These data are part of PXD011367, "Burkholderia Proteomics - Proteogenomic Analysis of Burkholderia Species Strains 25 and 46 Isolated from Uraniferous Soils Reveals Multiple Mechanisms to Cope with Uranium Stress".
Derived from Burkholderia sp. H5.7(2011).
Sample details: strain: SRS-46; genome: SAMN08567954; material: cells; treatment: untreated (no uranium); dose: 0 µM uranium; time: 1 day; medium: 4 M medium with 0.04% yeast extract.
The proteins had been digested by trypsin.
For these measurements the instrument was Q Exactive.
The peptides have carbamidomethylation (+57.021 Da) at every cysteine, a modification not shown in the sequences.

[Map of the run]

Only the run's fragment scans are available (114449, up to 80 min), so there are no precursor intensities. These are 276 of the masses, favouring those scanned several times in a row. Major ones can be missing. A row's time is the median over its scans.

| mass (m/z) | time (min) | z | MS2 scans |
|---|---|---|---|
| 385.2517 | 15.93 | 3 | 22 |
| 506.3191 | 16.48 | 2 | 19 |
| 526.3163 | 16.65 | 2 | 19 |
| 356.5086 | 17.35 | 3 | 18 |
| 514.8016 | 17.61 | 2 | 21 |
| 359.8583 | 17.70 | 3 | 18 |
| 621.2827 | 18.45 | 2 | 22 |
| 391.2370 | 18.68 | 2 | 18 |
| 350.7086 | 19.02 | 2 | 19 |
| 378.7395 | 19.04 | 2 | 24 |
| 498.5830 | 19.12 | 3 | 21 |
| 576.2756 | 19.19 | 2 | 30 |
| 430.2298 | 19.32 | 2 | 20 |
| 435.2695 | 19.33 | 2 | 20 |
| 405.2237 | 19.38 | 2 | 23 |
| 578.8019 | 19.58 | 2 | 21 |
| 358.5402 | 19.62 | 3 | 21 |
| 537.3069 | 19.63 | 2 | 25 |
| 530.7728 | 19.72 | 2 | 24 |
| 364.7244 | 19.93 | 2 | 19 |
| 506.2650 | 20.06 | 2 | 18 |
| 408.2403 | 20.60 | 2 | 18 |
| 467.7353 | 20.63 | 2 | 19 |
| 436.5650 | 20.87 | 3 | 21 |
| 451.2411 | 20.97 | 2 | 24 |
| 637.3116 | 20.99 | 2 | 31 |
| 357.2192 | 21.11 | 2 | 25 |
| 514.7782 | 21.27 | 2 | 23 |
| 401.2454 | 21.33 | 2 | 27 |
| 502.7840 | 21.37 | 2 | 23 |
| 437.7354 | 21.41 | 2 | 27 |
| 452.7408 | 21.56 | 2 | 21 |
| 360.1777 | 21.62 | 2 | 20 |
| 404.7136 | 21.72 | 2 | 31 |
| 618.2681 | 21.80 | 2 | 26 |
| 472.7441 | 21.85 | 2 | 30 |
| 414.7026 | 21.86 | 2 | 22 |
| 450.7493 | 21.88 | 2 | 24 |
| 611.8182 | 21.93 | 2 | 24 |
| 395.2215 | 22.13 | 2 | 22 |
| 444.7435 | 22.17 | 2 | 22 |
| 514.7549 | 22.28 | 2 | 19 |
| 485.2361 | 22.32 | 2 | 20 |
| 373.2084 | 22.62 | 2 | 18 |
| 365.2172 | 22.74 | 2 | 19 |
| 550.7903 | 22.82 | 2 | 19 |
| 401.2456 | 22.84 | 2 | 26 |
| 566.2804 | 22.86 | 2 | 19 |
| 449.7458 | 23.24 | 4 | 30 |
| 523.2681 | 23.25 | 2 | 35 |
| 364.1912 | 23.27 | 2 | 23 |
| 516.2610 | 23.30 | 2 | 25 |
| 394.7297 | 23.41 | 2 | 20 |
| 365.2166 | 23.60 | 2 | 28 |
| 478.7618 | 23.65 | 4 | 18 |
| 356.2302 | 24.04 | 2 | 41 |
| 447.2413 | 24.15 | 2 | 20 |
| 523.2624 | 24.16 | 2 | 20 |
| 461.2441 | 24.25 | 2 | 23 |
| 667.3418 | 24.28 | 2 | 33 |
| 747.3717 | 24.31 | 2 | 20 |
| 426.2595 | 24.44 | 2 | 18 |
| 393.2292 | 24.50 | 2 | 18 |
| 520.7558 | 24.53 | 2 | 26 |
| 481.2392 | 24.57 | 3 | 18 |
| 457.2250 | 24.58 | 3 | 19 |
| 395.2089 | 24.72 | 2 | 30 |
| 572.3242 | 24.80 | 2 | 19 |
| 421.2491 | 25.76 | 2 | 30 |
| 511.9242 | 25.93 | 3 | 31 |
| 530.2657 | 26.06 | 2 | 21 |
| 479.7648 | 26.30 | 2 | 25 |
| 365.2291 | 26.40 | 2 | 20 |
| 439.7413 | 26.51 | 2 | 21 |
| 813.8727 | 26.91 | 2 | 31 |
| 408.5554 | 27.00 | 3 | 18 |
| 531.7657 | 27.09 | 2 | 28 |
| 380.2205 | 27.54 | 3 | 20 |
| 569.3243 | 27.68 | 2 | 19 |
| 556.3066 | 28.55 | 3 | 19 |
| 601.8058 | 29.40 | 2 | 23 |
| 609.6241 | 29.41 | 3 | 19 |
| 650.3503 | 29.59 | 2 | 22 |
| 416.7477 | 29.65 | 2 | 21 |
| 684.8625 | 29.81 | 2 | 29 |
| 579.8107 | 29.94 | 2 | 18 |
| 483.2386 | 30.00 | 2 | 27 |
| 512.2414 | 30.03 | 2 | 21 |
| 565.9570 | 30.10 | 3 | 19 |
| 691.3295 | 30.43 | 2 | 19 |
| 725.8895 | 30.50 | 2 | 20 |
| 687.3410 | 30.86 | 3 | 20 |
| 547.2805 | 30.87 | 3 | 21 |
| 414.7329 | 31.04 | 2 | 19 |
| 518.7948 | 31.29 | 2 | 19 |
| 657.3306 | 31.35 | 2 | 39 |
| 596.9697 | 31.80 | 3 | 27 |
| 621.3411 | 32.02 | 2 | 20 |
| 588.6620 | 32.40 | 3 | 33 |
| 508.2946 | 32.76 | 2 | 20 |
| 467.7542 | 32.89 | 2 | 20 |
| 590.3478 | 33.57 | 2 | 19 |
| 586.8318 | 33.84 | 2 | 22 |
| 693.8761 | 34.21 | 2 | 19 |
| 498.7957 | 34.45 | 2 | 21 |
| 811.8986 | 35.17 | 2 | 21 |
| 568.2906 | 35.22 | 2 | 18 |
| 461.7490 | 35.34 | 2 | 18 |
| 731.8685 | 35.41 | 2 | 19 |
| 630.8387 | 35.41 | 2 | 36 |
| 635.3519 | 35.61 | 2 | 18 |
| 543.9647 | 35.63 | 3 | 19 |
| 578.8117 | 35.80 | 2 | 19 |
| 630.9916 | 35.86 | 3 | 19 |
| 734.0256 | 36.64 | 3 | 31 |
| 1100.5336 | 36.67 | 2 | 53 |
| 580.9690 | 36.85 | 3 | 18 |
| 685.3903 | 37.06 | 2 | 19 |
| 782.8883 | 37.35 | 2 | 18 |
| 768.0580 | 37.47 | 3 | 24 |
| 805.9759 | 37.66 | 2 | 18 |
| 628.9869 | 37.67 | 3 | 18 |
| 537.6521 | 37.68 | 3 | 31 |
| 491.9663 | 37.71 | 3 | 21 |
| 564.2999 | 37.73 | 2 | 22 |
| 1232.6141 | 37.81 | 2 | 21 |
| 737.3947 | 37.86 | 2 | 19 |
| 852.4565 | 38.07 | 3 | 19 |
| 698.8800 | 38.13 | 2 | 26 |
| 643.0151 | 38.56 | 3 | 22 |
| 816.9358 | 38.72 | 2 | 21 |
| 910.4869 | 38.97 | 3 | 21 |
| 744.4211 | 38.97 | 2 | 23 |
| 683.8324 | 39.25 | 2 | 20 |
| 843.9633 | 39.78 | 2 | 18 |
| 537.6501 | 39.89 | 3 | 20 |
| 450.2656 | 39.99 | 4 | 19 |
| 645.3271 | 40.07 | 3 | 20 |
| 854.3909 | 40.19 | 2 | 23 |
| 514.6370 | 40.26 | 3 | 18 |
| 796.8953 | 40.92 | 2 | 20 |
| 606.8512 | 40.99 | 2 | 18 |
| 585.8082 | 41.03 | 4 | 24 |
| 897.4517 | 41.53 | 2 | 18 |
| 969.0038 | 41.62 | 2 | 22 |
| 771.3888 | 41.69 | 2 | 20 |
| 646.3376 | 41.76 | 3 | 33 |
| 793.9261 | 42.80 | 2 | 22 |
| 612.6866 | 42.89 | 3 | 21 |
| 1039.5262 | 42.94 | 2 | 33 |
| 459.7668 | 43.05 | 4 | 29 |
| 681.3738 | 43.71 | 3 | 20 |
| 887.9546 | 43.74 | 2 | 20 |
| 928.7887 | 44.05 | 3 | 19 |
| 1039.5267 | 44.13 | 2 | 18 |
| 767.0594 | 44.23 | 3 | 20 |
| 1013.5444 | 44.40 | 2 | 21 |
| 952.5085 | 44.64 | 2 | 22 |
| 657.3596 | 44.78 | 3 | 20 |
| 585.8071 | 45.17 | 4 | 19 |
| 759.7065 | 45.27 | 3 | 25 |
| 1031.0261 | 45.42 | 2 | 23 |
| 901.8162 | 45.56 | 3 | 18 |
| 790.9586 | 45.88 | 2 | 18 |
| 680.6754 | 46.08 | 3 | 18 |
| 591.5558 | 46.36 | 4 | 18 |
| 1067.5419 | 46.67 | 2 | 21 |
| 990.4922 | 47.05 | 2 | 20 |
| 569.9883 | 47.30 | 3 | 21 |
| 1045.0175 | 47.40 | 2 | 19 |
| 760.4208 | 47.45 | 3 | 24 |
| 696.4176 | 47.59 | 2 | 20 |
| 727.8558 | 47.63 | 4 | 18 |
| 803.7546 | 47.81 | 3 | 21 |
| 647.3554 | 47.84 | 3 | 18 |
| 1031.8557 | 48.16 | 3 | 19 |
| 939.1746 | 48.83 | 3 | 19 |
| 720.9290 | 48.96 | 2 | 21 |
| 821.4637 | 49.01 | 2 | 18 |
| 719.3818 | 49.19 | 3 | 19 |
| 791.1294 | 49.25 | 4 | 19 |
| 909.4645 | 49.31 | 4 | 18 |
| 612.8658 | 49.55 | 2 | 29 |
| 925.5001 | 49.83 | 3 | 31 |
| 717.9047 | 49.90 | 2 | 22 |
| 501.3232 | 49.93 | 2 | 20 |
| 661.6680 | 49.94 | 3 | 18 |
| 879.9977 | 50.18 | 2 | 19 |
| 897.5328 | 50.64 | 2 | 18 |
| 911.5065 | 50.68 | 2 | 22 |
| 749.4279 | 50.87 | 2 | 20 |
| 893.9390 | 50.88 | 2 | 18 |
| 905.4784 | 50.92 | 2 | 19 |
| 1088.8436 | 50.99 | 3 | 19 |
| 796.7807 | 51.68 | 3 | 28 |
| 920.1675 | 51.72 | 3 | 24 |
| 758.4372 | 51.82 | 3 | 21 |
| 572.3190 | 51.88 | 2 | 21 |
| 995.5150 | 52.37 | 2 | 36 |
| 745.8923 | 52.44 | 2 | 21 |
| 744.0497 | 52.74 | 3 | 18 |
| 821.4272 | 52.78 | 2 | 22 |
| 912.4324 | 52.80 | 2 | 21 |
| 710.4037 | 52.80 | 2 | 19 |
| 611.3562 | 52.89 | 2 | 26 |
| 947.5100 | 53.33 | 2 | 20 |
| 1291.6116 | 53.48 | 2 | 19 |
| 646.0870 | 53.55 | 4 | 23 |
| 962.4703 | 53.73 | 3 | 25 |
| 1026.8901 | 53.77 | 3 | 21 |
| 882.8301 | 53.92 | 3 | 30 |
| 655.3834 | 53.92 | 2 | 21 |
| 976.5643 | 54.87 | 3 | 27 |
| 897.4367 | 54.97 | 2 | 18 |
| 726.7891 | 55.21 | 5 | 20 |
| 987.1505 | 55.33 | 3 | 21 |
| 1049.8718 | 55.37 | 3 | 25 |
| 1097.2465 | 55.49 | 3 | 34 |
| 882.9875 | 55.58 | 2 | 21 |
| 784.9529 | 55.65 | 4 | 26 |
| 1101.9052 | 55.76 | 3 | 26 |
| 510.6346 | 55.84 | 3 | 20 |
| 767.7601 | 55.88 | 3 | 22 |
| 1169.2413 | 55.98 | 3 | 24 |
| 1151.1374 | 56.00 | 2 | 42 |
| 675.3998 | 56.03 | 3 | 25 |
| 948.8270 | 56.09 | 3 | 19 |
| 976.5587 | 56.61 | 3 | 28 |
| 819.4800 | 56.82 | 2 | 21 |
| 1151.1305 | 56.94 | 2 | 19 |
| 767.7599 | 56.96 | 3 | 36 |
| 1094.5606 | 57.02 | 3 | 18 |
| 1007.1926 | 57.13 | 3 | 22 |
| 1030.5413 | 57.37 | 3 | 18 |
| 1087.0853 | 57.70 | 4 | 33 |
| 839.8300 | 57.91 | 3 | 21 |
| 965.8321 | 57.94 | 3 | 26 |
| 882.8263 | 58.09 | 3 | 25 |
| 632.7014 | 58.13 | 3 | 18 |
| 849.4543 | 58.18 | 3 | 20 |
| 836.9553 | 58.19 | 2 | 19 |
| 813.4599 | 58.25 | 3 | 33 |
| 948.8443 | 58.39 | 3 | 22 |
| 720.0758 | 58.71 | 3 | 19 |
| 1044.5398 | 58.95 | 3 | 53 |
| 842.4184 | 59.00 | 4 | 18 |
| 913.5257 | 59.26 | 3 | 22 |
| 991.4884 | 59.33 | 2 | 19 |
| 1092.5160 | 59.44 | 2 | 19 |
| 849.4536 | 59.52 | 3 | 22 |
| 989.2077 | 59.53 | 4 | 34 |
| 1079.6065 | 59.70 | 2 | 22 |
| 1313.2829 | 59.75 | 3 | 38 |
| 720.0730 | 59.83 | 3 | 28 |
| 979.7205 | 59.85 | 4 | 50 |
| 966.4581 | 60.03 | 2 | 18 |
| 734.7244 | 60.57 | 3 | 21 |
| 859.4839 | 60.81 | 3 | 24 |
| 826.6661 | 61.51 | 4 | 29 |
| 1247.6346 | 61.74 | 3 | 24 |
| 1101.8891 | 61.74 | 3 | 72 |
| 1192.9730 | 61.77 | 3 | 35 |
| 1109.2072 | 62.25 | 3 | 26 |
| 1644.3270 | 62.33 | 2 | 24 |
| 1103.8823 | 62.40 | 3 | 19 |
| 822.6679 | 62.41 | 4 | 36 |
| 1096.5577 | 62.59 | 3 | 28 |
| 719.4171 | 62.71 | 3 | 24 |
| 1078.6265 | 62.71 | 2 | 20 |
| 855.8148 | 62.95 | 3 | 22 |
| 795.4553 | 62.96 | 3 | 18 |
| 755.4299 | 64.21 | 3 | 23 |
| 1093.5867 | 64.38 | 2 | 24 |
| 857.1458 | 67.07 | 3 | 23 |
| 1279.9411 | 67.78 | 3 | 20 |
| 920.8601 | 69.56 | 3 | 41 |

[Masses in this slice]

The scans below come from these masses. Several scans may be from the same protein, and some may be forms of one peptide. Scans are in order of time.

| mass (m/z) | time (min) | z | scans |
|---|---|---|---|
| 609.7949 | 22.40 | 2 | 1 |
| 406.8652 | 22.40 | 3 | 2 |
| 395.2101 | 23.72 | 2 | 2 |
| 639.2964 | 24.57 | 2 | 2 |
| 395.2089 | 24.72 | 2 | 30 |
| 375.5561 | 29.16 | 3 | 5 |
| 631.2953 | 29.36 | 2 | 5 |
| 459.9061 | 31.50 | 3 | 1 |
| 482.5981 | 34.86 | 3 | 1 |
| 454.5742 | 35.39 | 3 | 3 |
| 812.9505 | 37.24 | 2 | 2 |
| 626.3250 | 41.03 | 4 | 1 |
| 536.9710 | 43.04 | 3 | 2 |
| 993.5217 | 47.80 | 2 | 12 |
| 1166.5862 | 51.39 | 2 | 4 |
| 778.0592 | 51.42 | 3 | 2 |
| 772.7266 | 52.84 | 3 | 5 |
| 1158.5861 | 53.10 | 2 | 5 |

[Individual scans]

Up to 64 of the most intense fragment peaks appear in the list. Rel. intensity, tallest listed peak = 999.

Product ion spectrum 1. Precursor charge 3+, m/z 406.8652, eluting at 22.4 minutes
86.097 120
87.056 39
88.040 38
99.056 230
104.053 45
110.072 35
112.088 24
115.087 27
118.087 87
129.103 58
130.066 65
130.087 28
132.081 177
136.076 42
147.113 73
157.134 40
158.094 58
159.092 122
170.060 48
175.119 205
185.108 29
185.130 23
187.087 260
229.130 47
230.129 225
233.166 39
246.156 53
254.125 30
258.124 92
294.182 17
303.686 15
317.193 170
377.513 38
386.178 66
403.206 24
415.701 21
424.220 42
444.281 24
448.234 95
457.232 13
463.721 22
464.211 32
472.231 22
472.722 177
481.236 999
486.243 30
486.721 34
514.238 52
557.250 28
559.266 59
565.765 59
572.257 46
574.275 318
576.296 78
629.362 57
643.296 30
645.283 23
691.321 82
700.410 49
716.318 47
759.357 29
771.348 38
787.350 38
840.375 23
Candidates:
#1 AWNRDQMAAR 0.99
Explained peaks: y8^2 (481.236), y9^2 (574.275), a2 (230.129), y1 (175.119), y8-NH3^2 (472.722), y3 (317.193), imm W (159.092), y4 (448.234), b2 (258.124), y6 (691.321), y5 (576.296), b6^2 (386.178), y9-NH3^2 (565.765), y5-NH3 (559.266), y1-NH3 (158.094), y2 (246.156), NRDQ internal (514.238), y2-NH3 (229.130), WNRD internal (572.257), imm M (104.053), imm N (87.056), b6 (771.348), imm D (88.040), b5 (643.296), imm R-NH3 (112.088), y8-H2O^2 (472.231), y7-NH3^2 (415.701), WNR internal (457.232)

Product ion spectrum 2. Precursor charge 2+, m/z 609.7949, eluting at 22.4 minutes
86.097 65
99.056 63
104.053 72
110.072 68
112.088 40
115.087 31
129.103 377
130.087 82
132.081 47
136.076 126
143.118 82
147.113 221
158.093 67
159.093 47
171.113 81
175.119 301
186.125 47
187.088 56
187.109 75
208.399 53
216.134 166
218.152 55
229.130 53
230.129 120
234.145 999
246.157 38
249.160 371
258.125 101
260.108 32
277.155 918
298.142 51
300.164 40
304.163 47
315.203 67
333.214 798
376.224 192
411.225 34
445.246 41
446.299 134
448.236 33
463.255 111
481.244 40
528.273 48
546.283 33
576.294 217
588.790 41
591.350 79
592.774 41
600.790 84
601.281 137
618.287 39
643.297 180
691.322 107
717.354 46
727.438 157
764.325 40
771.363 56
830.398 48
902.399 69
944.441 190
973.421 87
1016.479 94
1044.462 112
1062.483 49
Same neutral mass as scan 1, in a different charge state and at about the same time. Recurring here: that scan's b5, b6, y1, y2, y4, y5, y6 and y8^2.
Candidates:
#1 AWNRDQMAAR 0.99
Explained peaks: y1 (175.119), y5 (576.294), y8-NH3 (944.441), b5 (643.297), precursor-NH3^2 (601.281), a2 (230.129), b9 (1044.462), y6 (691.322), b2 (258.125), a9 (1016.479), b8 (973.421), precursor-H2O^2 (600.790), imm M (104.053), b7 (902.399), y1-NH3 (158.093), b6 (771.363), y2-NH3 (229.130), y7-NH3 (830.398), b4 (528.273), imm W (159.093), y8^2 (481.244), y3-NH3 (300.164), imm R-NH3 (112.088), y2 (246.157), y4 (448.236)

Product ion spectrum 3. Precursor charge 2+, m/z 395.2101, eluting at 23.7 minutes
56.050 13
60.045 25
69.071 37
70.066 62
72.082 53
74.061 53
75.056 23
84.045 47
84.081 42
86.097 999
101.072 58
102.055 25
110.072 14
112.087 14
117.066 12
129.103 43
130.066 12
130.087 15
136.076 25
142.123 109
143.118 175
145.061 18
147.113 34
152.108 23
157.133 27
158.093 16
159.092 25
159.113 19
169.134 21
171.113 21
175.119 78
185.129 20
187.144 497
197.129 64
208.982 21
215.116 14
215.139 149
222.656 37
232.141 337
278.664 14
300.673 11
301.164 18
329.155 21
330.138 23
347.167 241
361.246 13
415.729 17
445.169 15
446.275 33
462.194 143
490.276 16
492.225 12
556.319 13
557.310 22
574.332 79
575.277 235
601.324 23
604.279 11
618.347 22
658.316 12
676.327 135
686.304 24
Candidates:
#1 ITLDDGR 0.99
Explained peaks: imm L/I (86.097), a2 (187.144), y2 (232.141), y3 (347.167), y5 (575.277), b2 (215.139), y4 (462.194), y6 (676.327), y1 (175.119), b2-H2O (197.129), imm T (74.061), y3-NH3 (330.138), y3-H2O (329.155), y1-NH3 (158.093), y4-NH3 (445.169), imm R-NH3 (112.087), y2-NH3 (215.116), y6-H2O (658.316)

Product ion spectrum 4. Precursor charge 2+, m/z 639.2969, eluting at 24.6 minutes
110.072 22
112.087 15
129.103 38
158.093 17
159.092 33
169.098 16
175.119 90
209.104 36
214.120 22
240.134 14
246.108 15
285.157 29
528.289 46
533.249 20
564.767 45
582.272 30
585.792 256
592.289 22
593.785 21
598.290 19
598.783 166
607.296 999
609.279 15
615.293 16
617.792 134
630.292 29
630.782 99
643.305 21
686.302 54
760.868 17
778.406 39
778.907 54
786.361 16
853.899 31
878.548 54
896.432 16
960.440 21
Candidates:
#1 [+43.0058]-AWNRDQM[+15.9949]AAR 0.40
#2 other 0.60
Explained peaks: precursor-CH4SO^2 (607.296), precursor-NH3^2 (630.782), y1 (175.119), b5 (686.302), y5-CH4SO (528.289), imm W (159.092), y9^2 (582.272), precursor-H2O^2 (630.292), y5 (592.289), y8-NH3 (960.440), y1-NH3 (158.093), imm R-NH3 (112.087)

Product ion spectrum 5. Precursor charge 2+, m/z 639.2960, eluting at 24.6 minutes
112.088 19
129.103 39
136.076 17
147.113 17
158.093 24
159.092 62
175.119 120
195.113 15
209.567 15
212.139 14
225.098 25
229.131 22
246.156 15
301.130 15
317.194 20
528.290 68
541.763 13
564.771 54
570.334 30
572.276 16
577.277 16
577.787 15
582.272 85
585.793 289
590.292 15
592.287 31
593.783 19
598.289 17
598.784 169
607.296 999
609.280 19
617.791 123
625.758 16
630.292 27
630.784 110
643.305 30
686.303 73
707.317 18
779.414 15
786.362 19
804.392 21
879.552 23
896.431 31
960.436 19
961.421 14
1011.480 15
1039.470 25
Relative to scan 1, this peptide measures about 59.00 Da heavier. Recurring here: scan 1's y1, y2 and y3.
Candidates:
#1 [+43.0058]-AWNRDQM[+15.9949]AAR 0.90
Explained peaks: precursor-CH4SO^2 (607.296), y1 (175.119), precursor-NH3^2 (630.784), y9^2 (582.272), b5 (686.303), y5-CH4SO (528.290), imm W (159.092), y5 (592.287), precursor-H2O^2 (630.292), b9-CH4SO (1039.470), y1-NH3 (158.093), y2-NH3 (229.131), y3 (317.194), y8-NH3 (960.436), imm R-NH3 (112.088), y6 (707.317), b2 (301.130), y2 (246.156)

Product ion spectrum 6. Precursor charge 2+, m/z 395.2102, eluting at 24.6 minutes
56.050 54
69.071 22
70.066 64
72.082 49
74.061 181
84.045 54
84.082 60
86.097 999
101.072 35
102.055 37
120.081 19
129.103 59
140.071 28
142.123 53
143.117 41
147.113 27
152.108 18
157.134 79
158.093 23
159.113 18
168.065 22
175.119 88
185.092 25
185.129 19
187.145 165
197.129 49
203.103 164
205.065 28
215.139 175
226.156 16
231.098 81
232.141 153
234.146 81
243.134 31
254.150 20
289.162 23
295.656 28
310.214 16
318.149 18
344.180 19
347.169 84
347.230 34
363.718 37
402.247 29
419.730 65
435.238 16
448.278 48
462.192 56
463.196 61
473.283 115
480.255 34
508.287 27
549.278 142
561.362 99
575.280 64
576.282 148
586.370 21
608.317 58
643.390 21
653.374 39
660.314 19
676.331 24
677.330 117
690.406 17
Same precursor as scan 3. Recurring here: that scan's b2, y1, y2, y3, y4, y5 and y6.
Candidates:
#1 ITLDDGR 0.99
Explained peaks: imm L/I (86.097), imm T (74.061), b2 (215.139), a2 (187.145), y2 (232.141), y1 (175.119), y3 (347.169), y5 (575.280), y4 (462.192), b2-H2O (197.129), y6 (676.331), y1-NH3 (158.093), b3-H2O (310.214)

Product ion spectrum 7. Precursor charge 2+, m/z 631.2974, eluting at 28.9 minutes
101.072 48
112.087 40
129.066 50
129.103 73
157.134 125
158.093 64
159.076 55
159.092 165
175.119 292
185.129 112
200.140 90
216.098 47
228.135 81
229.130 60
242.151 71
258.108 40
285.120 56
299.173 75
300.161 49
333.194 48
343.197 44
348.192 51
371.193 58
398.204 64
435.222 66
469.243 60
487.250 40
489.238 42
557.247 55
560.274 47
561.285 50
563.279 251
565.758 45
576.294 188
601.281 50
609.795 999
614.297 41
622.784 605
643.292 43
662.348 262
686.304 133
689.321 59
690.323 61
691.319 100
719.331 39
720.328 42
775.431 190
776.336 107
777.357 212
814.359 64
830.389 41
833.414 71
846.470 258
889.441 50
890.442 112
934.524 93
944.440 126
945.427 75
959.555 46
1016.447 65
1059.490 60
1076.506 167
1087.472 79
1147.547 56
Relative to scan 5, the neutral mass is about 16.00 Da lighter. Recurring here: that scan's b5 and y1. Moved by the same mass: scan 5's y5 to 576.294, y6 to 691.319.
Candidates:
#1 [+43.0058]-AWNRDQMAAR 0.80
#2 other 0.20
Explained peaks: precursor-NH3^2 (622.784), y1 (175.119), y5 (576.294), imm W (159.092), b5 (686.304), y8-NH3 (944.440), y6 (691.319), b9 (1087.472), b8 (1016.447), b6 (814.359), y1-NH3 (158.093), y2-NH3 (229.130), y9 (1147.547), imm Q (101.072), y9-NH3^2 (565.758), y7-NH3 (830.389), imm R-NH3 (112.087)

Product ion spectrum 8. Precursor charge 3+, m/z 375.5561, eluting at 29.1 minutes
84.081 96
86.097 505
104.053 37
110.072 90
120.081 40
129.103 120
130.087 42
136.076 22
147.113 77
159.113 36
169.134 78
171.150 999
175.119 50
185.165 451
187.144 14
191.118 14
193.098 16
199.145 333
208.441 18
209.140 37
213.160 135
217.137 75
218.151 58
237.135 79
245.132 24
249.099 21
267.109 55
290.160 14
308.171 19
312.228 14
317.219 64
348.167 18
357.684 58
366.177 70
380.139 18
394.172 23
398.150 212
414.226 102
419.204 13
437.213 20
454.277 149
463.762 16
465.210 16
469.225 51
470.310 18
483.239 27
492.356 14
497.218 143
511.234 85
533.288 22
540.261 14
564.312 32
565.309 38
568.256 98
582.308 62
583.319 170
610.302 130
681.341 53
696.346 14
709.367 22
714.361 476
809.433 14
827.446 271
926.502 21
Candidates:
#1 VVVLMEHVAK 0.99
Explained peaks: a2 (171.150), imm L/I (86.097), y6 (714.361), VL-CO internal (185.165), b2 (199.145), y7 (827.446), MEH internal (398.150), y5 (583.319), y4 (454.277), MEHV internal (497.218), VL internal (213.160), y1-H2O (129.103), y7^2 (414.226), imm K-NH3 (84.081), imm H (110.072), LMEH internal (511.234), HV internal (237.135), y1 (147.113), LM-CO internal (217.137), EHV internal (366.177), y3 (317.219), y6^2 (357.684), y2 (218.151), EH internal (267.109), y1-NH3 (130.087), y5-H2O (565.309), HV-CO internal (209.140), imm M (104.053), y3^2 (159.113), LM internal (245.132), EH-H2O internal (249.099), EHVA internal (437.213), HVA internal (308.171), EHV-H2O internal (348.167), MEH-H2O internal (380.139), y8^2 (463.762), y6-H2O (696.346), VVL internal (312.228), y7-H2O (809.433)

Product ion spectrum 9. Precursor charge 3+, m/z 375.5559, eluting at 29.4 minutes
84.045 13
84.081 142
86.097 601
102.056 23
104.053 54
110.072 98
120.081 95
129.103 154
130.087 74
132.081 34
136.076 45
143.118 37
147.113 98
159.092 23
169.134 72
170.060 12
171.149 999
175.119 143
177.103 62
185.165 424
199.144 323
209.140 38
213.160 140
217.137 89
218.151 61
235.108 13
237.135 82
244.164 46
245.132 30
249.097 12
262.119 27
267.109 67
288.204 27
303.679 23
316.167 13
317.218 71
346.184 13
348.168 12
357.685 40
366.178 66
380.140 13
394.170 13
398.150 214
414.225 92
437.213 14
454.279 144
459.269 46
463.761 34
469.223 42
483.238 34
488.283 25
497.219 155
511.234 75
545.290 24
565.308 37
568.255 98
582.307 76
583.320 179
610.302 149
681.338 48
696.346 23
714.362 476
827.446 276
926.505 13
The same precursor as scan 8 and at about the same time. The peaks in common include that scan's y3, y4, y5, y6, y6^2, y7, y7^2 and y8^2.
Candidates:
#1 VVVLMEHVAK 0.99
Explained peaks: a2 (171.149), imm L/I (86.097), y6 (714.362), VL-CO internal (185.165), b2 (199.144), y7 (827.446), MEH internal (398.150), y5 (583.320), MEHV internal (497.219), y1-H2O (129.103), y4 (454.279), imm K-NH3 (84.081), VL internal (213.160), y1 (147.113), imm H (110.072), y7^2 (414.225), LM-CO internal (217.137), HV internal (237.135), LMEH internal (511.234), y1-NH3 (130.087), y3 (317.218), EH internal (267.109), EHV internal (366.178), y2 (218.151), imm M (104.053), y6^2 (357.685), HV-CO internal (209.140), y5-H2O (565.308), y8^2 (463.761), LM internal (245.132), imm E (102.056), y6-H2O (696.346), EHVA internal (437.213), imm E-H2O (84.045), MEH-H2O internal (380.140), EH-H2O internal (249.097), EHV-H2O internal (348.168)

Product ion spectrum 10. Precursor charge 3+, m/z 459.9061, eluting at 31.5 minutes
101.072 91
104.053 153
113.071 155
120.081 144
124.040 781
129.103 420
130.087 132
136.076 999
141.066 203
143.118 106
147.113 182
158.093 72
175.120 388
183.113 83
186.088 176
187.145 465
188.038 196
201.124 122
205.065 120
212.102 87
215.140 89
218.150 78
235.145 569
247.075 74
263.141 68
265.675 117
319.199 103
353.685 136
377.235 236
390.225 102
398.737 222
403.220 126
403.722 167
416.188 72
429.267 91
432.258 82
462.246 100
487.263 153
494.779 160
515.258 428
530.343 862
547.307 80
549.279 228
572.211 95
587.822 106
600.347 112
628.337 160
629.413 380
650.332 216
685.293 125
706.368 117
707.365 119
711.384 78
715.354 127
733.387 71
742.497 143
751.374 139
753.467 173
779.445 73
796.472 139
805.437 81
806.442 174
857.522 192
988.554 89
Candidates:
#1 GM[+15.9949]GGAMDLVAGVKR 0.99
Explained peaks: y5 (530.343), y1 (175.120), y6 (629.413), b2-CH4SO (141.066), y8 (857.522), GGA internal (186.088), imm M (104.053), y7 (742.497), b2 (205.065), y5^2 (265.675), b7-CH4SO (572.211), y8^2 (429.267), y9 (988.554), y1-NH3 (158.093)
Likely co-fragmented peptide: VRHPSEVLSVGQEVTAK (4+), giving y1 (147.113), y2 (218.150), y3 (319.199), y5 (547.307), b6 (706.368), b7 (805.437)

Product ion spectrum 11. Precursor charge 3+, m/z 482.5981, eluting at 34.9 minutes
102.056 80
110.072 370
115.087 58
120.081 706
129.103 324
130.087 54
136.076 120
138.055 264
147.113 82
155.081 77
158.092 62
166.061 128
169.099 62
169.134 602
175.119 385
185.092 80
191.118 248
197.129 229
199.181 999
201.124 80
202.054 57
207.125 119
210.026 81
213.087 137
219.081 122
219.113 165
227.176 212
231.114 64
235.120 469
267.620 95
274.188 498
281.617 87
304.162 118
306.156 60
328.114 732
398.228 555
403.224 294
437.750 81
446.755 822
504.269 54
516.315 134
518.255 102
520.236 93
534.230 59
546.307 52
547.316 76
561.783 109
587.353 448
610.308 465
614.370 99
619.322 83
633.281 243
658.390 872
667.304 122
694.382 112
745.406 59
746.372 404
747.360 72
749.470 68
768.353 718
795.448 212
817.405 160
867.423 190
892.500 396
Candidates:
#1 LLPDDPHAALEVR 0.99
Explained peaks: a2 (199.181), y6 (658.390), y8^2 (446.755), PDD internal (328.114), y7^2 (398.228), y2 (274.188), PH internal (235.120), y11^2 (610.308), y5 (587.353), y8 (892.500), y1 (175.119), imm H (110.072), y7 (795.448), b2 (227.176), PD internal (213.087), y4 (516.315), PH-CO internal (207.125), y10^2 (561.783), PHAALE internal (619.322), y8-H2O^2 (437.750), imm E (102.056), PD-CO internal (185.092), y1-NH3 (158.092), PHA internal (306.156), y9^2 (504.269)

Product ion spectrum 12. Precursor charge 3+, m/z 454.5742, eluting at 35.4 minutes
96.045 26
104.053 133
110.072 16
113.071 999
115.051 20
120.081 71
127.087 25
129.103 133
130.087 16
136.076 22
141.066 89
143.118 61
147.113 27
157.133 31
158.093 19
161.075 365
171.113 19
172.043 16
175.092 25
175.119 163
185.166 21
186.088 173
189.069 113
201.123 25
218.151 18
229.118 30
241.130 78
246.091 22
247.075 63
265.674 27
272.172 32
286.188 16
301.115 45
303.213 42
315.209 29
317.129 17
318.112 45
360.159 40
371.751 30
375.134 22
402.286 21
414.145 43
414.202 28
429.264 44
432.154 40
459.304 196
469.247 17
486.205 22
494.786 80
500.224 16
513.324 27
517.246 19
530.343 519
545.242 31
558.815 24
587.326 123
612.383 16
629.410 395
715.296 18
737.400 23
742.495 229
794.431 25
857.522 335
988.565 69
Compared with scan 10, this peptide measures about 16.00 Da lighter. Shared peaks include that scan's y1, y5, y5^2, y6, y7, y8, y8^2 and y9. Moved by the same mass: that scan's b2 to 189.069.
Candidates:
#1 GMGGAMDLVAGVKR 0.99
Explained peaks: y5 (530.343), y6 (629.410), a2 (161.075), y8 (857.522), y7 (742.495), y4 (459.304), GGA internal (186.088), y1 (175.119), imm M (104.053), y12^2 (587.326), b2 (189.069), y9^2 (494.786), y9 (988.565), MD internal (247.075), VA-CO internal (143.118), AMD internal (318.112), y8^2 (429.264), y2 (303.213), MDL internal (360.159), DL internal (229.118), y7^2 (371.751), y6^2 (315.209), y5^2 (265.674), DL-CO internal (201.123), y11^2 (558.815), GAMD internal (375.134), b3 (246.091), y3 (402.286), GG internal (115.051), VA internal (171.113), y1-NH3 (158.093), b8-H2O (715.296), MGGA internal (317.129), y6-NH3 (612.383), y2-NH3 (286.188)

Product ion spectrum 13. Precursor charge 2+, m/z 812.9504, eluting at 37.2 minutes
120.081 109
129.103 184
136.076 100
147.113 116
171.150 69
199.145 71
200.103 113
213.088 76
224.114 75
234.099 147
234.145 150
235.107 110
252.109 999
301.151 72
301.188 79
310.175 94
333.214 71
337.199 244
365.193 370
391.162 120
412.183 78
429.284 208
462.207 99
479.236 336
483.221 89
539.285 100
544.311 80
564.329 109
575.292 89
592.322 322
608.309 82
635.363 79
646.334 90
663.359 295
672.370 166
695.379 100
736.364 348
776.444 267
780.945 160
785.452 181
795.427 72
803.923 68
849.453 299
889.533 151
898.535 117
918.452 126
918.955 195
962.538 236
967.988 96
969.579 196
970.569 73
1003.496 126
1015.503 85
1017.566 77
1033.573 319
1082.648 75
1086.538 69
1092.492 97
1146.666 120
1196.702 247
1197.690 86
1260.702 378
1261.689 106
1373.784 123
Candidates:
#1 GGHINLAILGAM[+15.9949]QVSK 0.99
Explained peaks: b3 (252.109), y12 (1260.702), b4 (365.193), y7 (736.364), b5 (479.236), b6 (592.322), y10 (1033.573), y8 (849.453), b7 (663.359), b8 (776.444), y12-CH4SO (1196.702), a4 (337.199), y9 (962.538), y10-CH4SO (969.579), y1-H2O (129.103), y8-CH4SO (785.452), y7-CH4SO (672.370), precursor-CH4SO^2 (780.945), b9 (889.533), y2 (234.145), b3-H2O (234.099), y13 (1373.784), y11 (1146.666), y9-CH4SO (898.535), y1 (147.113), a6 (564.329), b5-NH3 (462.207), b7-NH3 (646.334), b6-NH3 (575.292), y5 (608.309), y5-CH4SO (544.311), a7 (635.363), a3 (224.114), y3 (333.214)

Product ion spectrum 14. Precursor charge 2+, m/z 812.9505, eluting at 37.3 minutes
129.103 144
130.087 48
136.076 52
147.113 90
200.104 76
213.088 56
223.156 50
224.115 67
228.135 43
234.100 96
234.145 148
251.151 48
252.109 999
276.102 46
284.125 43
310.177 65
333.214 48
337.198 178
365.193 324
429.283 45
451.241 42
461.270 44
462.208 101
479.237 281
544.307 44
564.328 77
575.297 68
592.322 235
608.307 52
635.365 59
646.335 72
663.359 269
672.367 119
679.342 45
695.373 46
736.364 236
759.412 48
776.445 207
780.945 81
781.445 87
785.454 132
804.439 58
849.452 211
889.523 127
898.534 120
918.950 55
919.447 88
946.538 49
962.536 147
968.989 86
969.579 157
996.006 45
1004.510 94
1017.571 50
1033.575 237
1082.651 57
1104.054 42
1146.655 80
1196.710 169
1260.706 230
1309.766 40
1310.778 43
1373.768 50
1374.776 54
Same precursor as scan 13 and at about the same time. Recurring here: scan 13's y5, y7, y8, y9, y10, y11, y12 and y13.
Candidates:
#1 GGHINLAILGAM[+15.9949]QVSK 0.99
Explained peaks: b3 (252.109), b4 (365.193), b5 (479.237), b7 (663.359), y10 (1033.575), y7 (736.364), b6 (592.322), y12 (1260.706), y8 (849.452), b8 (776.445), a4 (337.198), y10-CH4SO (969.579), y2 (234.145), y9 (962.536), y1-H2O (129.103), y8-CH4SO (785.454), b9 (889.523), y9-CH4SO (898.534), y7-CH4SO (672.367), b5-NH3 (462.208), b3-H2O (234.100), y1 (147.113), precursor-CH4SO^2+i (781.445), precursor-CH4SO^2 (780.945), y11 (1146.655), a6 (564.328), b7-NH3 (646.335), b6-NH3 (575.297), a3 (224.115), a7 (635.365), precursor-NH3^2 (804.439), y11-CH4SO (1082.651), y13+i (1374.776), y5 (608.307), b11 (1017.571), HI-CO internal (223.156), y13 (1373.768), b10 (946.538), HI internal (251.151), b8-NH3 (759.412), y3 (333.214), y1-NH3 (130.087), M[+15.9949]Q internal (276.102), y6 (679.342), y5-CH4SO (544.307), y4 (461.270), IN internal (228.135), a5 (451.241)

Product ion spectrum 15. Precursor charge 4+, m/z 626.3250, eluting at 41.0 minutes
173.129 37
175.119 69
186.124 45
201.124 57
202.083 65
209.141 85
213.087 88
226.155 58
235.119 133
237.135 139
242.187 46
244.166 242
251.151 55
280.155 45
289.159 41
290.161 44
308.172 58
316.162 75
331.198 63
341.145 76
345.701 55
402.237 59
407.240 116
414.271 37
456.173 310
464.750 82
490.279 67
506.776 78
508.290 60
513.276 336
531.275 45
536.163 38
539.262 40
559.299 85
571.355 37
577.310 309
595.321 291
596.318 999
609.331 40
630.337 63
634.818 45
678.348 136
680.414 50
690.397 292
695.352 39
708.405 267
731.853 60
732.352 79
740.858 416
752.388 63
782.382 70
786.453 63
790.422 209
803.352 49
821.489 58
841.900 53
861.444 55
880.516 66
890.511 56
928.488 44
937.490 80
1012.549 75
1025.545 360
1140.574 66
Candidates:
#1 HVAVTSILSNPDQDPHLFEASPK 0.99
Explained peaks: y13^2 (740.858), y9 (1025.545), y9^2 (513.276), PDQD internal (456.173), b6-H2O (577.310), b7-H2O (690.397), b6 (595.321), b7 (708.405), y2 (244.166), b2 (237.135), y6 (678.348), PH internal (235.119), b4 (407.240), PD internal (213.087), a2 (209.141), y8^2 (464.750), y13-NH3^2 (732.352), PDQ internal (341.145), b5-H2O (490.279), y10 (1140.574), SN internal (202.083), y3 (331.198), y13-H2O^2 (731.853), b5 (508.290), y4 (402.237), y2-H2O (226.155), b3 (308.172), b8 (821.489), VT internal (201.124), b9-H2O (890.511), b7-H2O^2 (345.701), HL internal (251.151), a7 (680.414), y5 (531.275), y11^2 (634.818), b3-H2O (290.161), y8 (928.488), b6-H2O^2 (289.159), PHLFEA internal (695.352), VT-CO internal (173.129)

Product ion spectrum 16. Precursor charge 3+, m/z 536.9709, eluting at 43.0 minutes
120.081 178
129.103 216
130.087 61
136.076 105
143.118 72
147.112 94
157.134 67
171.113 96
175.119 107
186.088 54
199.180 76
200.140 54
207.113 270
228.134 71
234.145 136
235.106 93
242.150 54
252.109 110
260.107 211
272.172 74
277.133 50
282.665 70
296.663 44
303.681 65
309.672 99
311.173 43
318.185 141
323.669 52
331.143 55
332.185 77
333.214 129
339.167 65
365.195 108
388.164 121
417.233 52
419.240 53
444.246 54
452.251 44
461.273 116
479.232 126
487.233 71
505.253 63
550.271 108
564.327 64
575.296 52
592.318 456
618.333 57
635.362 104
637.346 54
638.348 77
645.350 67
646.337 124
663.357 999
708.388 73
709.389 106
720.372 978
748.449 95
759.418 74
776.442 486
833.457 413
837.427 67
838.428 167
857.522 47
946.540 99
Relative to scan 13, the neutral mass is about 16.00 Da lighter. The peaks in common include scan 13's b4, b5, b6, b7, b8, y1, y2 and y3. Shifted by that mass: scan 13's y7 to 720.372, y8 to 833.457.
Candidates:
#1 GGHINLAILGAMQVSK 0.98
Explained peaks: b7 (663.357), y7 (720.372), b8 (776.442), b6 (592.318), y8 (833.457), y1-H2O (129.103), MQ internal (260.107), y2 (234.145), y3 (333.214), b5 (479.232), b7-NH3 (646.337), GAMQ internal (388.164), y4 (461.273), b3 (252.109), b4 (365.195), a7 (635.362), b10 (946.540), LG internal (171.113), a8 (748.449), y1 (147.112), b7^2 (332.185), b8-NH3 (759.418), LG-CO internal (143.118), IN internal (228.134), b7-H2O (645.350), a6 (564.327), y1-NH3 (130.087), AMQ internal (331.143), LGA internal (242.150), IN-CO internal (200.140), y4-NH3 (444.246), b7-NH3^2 (323.669), b6-NH3 (575.296), y8^2 (417.233), b6^2 (296.663)

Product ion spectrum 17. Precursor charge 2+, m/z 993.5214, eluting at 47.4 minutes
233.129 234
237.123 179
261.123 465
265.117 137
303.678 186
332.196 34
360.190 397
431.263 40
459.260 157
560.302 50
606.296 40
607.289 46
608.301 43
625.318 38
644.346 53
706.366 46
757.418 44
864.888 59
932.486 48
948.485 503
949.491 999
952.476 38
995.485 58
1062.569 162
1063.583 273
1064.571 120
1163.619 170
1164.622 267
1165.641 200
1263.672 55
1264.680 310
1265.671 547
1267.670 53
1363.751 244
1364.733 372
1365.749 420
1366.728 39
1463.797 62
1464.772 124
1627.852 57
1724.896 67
Candidates: no reliable match

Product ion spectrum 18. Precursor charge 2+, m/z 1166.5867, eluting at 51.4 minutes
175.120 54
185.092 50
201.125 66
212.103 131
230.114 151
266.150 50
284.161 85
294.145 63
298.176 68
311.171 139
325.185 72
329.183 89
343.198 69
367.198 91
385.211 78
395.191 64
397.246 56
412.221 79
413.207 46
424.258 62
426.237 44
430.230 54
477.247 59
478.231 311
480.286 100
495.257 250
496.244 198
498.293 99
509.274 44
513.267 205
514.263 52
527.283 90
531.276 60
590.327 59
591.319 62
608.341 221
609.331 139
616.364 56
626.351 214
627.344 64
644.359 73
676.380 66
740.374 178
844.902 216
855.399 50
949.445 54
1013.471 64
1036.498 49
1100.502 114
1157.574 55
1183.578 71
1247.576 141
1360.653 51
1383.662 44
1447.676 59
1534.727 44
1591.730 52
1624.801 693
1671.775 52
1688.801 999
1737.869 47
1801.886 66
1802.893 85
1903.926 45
Candidates:
#1 QTVTTLPGSSIFSSADSFAM[+15.9949]IR 0.99
Explained peaks: y16 (1688.801), y16-CH4SO (1624.801), y16^2 (844.902), b6-H2O (626.351), b5-H2O (513.267), y6 (740.374), b2 (230.114), y11 (1247.576), b3-H2O (311.171), b2-H2O (212.103), y10 (1100.502), b3 (329.183), y17+i (1802.893), b4-H2O (412.221), b6 (644.359), y11-CH4SO (1183.578), y6-CH4SO (676.380), TV internal (201.125), y17 (1801.886), y9 (1013.471), b6-NH3 (627.344), b5 (531.276), y13 (1447.676), a6 (616.364), precursor-H2O^2 (1157.574), b4 (430.230), y1 (175.120), y16-NH3 (1671.775), y15 (1591.730), y12 (1360.653), y7 (855.399), b4-NH3 (413.207), y14 (1534.727)

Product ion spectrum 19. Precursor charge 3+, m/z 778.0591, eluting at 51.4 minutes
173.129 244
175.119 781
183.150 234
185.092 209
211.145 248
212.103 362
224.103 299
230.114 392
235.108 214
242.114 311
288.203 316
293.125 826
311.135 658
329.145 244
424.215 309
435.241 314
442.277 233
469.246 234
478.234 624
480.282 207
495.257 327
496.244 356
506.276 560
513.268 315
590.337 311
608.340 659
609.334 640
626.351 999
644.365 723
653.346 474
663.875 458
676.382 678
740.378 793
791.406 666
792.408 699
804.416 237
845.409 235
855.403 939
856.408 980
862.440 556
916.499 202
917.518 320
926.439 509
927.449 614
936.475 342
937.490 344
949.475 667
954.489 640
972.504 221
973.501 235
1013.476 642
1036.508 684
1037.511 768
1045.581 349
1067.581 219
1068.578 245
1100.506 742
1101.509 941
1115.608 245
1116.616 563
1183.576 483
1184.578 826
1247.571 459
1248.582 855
Same neutral mass as scan 18, in a different charge state and at about the same time. Shared peaks include scan 18's b2, b6, y1, y6, y7, y9, y10 and y11.
Candidates:
#1 QTVTTLPGSSIFSSADSFAM[+15.9949]IR 0.99
Explained peaks: b6-H2O (626.351), y7+i (856.408), y10+i (1101.509), y7 (855.403), y6 (740.378), y1 (175.119), y10-CH4SO+i (1037.511), y10 (1100.506), b6 (644.365), y10-CH4SO (1036.508), y6-CH4SO (676.382), y9-CH4SO (949.475), y7-CH4SO (791.406), y9 (1013.476), b10-H2O (954.489), y4 (506.276), y8-CH4SO (862.440), y8 (926.439), y11-CH4SO (1183.576), y5 (653.346), y11 (1247.571), b2 (230.114), b2-H2O (212.103), y2 (288.203), b5-H2O (513.268), y3 (435.241), PGS internal (242.114), PGS-H2O internal (224.103), b11-H2O+i (1068.578), PGSS internal (329.145), b10+i (973.501), y4-CH4SO (442.277), b10 (972.504), b11-H2O (1067.581)

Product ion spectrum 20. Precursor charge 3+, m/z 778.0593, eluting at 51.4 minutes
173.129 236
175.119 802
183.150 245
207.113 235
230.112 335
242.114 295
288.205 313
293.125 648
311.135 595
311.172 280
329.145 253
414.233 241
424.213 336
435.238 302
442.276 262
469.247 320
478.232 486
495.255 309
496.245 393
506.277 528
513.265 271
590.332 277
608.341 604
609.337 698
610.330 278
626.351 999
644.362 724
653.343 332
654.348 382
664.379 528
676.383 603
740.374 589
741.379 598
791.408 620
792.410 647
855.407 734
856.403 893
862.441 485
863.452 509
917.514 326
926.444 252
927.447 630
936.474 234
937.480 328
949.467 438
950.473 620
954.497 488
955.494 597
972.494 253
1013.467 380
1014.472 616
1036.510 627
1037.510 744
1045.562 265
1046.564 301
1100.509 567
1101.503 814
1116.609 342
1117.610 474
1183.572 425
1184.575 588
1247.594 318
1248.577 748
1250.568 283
The same precursor as scan 19 and at about the same time. The peaks in common include scan 19's y4, y5, y6, y7, y8, y9, y10 and y11.
Candidates:
#1 QTVTTLPGSSIFSSADSFAM[+15.9949]IR 0.99
Explained peaks: b6-H2O (626.351), y1 (175.119), y10-CH4SO+i (1037.510), y7 (855.407), b6 (644.362), y10-CH4SO (1036.510), y7-CH4SO (791.408), y6-CH4SO (676.383), y6 (740.374), y11-CH4SO+i (1184.575), y10 (1100.509), y4 (506.277), b10-H2O (954.497), y8-CH4SO (862.441), y11-CH4SO (1183.572), y9 (1013.467), b2 (230.112), y5 (653.343), y11 (1247.594), y2 (288.205), y3 (435.238), PGS internal (242.114), b3-H2O (311.172), b5-H2O (513.265), y4-CH4SO (442.276), PGSS internal (329.145), b10 (972.494), y8 (926.444)

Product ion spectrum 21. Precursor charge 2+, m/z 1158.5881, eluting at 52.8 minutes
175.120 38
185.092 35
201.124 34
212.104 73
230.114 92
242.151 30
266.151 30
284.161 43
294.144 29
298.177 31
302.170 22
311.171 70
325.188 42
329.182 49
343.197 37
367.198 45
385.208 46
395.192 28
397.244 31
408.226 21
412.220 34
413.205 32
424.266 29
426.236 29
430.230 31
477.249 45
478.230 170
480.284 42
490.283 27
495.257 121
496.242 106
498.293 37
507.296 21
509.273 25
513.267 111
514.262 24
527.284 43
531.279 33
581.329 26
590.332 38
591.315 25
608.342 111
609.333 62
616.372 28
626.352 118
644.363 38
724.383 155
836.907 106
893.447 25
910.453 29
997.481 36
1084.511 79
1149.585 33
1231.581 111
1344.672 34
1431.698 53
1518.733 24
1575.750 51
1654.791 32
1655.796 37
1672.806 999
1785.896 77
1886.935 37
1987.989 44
Relative to scan 19, the neutral mass is about 15.99 Da lighter. Recurring here: scan 19's b2, b6 and y1. Shifted by that mass: scan 19's y4 to 490.283, y6 to 724.383, y8 to 910.453, y9 to 997.481, y10 to 1084.511.
Candidates:
#1 QTVTTLPGSSIFSSADSFAMIR 0.99
Explained peaks: y16 (1672.806), y6 (724.383), b6-H2O (626.352), b5-H2O (513.267), y11 (1231.581), y16^2 (836.907), b2 (230.114), y10 (1084.511), y17 (1785.896), b2-H2O (212.104), b3-H2O (311.171), y13 (1431.698), y15 (1575.750), b3 (329.182), y19 (1987.989), TVT-H2O internal (284.161), b6 (644.363), y1 (175.120), y16-H2O+i (1655.796), y18 (1886.935), y9 (997.481), b4-H2O (412.220), y12 (1344.672), TV internal (201.124), b5 (531.279), precursor-H2O^2 (1149.585), b4-NH3 (413.205), y16-H2O (1654.791), b4 (430.230), y8 (910.453), a6 (616.372), y4 (490.283), y17^2 (893.447), y14 (1518.733), TVT internal (302.170)

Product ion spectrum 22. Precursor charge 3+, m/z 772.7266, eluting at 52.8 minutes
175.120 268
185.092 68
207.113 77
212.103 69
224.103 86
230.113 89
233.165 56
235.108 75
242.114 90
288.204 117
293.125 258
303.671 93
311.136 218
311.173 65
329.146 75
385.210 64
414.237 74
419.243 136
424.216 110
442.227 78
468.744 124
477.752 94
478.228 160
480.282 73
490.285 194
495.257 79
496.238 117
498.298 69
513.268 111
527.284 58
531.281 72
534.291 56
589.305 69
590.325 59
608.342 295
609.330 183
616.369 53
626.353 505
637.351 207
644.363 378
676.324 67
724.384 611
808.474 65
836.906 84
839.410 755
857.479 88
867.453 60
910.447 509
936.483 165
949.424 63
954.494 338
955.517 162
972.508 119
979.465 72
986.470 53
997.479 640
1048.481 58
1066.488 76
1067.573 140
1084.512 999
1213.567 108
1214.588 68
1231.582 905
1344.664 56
Same neutral mass as scan 21, at another charge and at about the same time. Shared peaks include that scan's y4, y6, y8, y9, y10, y11, y12 and y16^2.
Candidates:
#1 QTVTTLPGSSIFSSADSFAMIR 0.99
Explained peaks: y10 (1084.512), y11 (1231.582), y7 (839.410), y9 (997.479), y6 (724.384), y8 (910.447), b6-H2O (626.353), b6 (644.363), b10-H2O (954.494), y1 (175.120), y5 (637.351), y4 (490.285), b11-H2O (1067.573), y3 (419.243), b10 (972.508), y2 (288.204), b5-H2O (513.268), y11-H2O (1213.567), PGS internal (242.114), b2 (230.113), PGS-H2O internal (224.103), y16^2 (836.906), FS-CO internal (207.113), FS internal (235.108), PGSS internal (329.146), y9-H2O (979.465), b5 (531.281), b2-H2O (212.103), b3-H2O (311.173), b9-H2O (867.453), y12 (1344.664), a6 (616.369)

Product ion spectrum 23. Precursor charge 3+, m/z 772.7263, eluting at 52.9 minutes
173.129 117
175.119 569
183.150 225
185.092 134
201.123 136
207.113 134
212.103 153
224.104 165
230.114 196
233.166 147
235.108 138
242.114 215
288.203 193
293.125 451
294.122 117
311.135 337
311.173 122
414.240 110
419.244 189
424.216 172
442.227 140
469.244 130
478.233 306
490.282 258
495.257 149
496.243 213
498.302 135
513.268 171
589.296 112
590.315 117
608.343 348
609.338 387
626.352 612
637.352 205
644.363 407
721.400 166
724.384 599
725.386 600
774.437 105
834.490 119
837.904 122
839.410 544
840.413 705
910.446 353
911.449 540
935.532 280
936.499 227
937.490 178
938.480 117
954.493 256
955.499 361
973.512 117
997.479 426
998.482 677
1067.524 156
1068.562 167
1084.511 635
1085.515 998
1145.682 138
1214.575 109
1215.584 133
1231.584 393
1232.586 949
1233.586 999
Same precursor as scan 22 and at about the same time. Shared peaks include scan 22's y4, y5, y6, y7, y8, y9, y10 and y11.
Candidates:
#1 QTVTTLPGSSIFSSADSFAMIR 0.99
Explained peaks: y10 (1084.511), b6-H2O (626.352), y6 (724.384), y1 (175.119), y7 (839.410), y9 (997.479), b6 (644.363), y11 (1231.584), y8 (910.446), y4 (490.282), b10-H2O (954.493), PGS internal (242.114), y5 (637.352), b2 (230.114), y2 (288.203), y3 (419.244), b5-H2O (513.268), b11-NH3 (1068.562), PGS-H2O internal (224.104), b2-H2O (212.103), b3-H2O (311.173), PGSSIF internal (589.296)

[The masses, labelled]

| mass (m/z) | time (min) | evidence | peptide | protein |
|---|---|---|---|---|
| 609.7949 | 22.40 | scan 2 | AWNRDQMAAR | Succinyl-CoA--3-ketoacid-CoA transferase (A0A102LKU0) |
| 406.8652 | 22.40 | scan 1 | AWNRDQMAAR | Succinyl-CoA--3-ketoacid-CoA transferase (A0A102LKU0) |
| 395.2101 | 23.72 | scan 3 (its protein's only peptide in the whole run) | ITLDDGR | Carrier domain-containing protein (A0AAQ0FGE6) (rests on one peptide) |
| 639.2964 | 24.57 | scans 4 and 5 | [+43.0058]-AWNRDQM[+15.9949]AAR | Succinyl-CoA--3-ketoacid-CoA transferase (A0A102LKU0) |
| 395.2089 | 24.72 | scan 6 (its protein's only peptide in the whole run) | ITLDDGR | Carrier domain-containing protein (A0AAQ0FGE6) (rests on one peptide) |
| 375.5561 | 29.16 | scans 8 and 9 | VVVLMEHVAK | Succinyl-CoA--3-ketoacid-CoA transferase (A0A102LKU0) |
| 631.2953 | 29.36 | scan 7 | [+43.0058]-AWNRDQMAAR (uncertain) | Succinyl-CoA--3-ketoacid-CoA transferase (A0A102LKU0), if the peptide is right |
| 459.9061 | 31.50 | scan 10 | GM[+15.9949]GGAMDLVAGVKR | Succinyl-CoA--3-ketoacid-CoA transferase (A0A102LKU0) |
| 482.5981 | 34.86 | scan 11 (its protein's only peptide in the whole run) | LLPDDPHAALEVR | Glutathione S-transferase family protein (A0ABM6P7I8) (rests on one peptide) |
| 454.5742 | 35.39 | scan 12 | GMGGAMDLVAGVKR | Succinyl-CoA--3-ketoacid-CoA transferase (A0A102LKU0) |
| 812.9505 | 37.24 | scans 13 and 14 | GGHINLAILGAM[+15.9949]QVSK | Succinyl-CoA--3-ketoacid-CoA transferase (A0A102LKU0) |
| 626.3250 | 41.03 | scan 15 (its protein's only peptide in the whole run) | HVAVTSILSNPDQDPHLFEASPK | ssaB (rests on one peptide) |
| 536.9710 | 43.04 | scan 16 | GGHINLAILGAMQVSK | Succinyl-CoA--3-ketoacid-CoA transferase (A0A102LKU0) |
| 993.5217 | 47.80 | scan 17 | unassigned | - |
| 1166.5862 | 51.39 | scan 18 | QTVTTLPGSSIFSSADSFAM[+15.9949]IR | Succinyl-CoA--3-ketoacid-CoA transferase (A0A102LKU0) |
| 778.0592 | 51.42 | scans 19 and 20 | QTVTTLPGSSIFSSADSFAM[+15.9949]IR | Succinyl-CoA--3-ketoacid-CoA transferase (A0A102LKU0) |
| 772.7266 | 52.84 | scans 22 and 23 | QTVTTLPGSSIFSSADSFAMIR | Succinyl-CoA--3-ketoacid-CoA transferase (A0A102LKU0) |
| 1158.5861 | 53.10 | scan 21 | QTVTTLPGSSIFSSADSFAMIR | Succinyl-CoA--3-ketoacid-CoA transferase (A0A102LKU0) |

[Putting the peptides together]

- Scans 1, 2, 5, 8, 9, 10, 12, 13, 14, 16, 18, 19, 20, 21, 22 and 23: 5 peptides of Succinyl-CoA--3-ketoacid-CoA transferase (WI38_21610, A0A102LKU0, Burkholderia ubonensis). These scans cover residues 2-11, 72-109 and 125-148 of its 213 residues. Scans 4 and 7 may belong here too.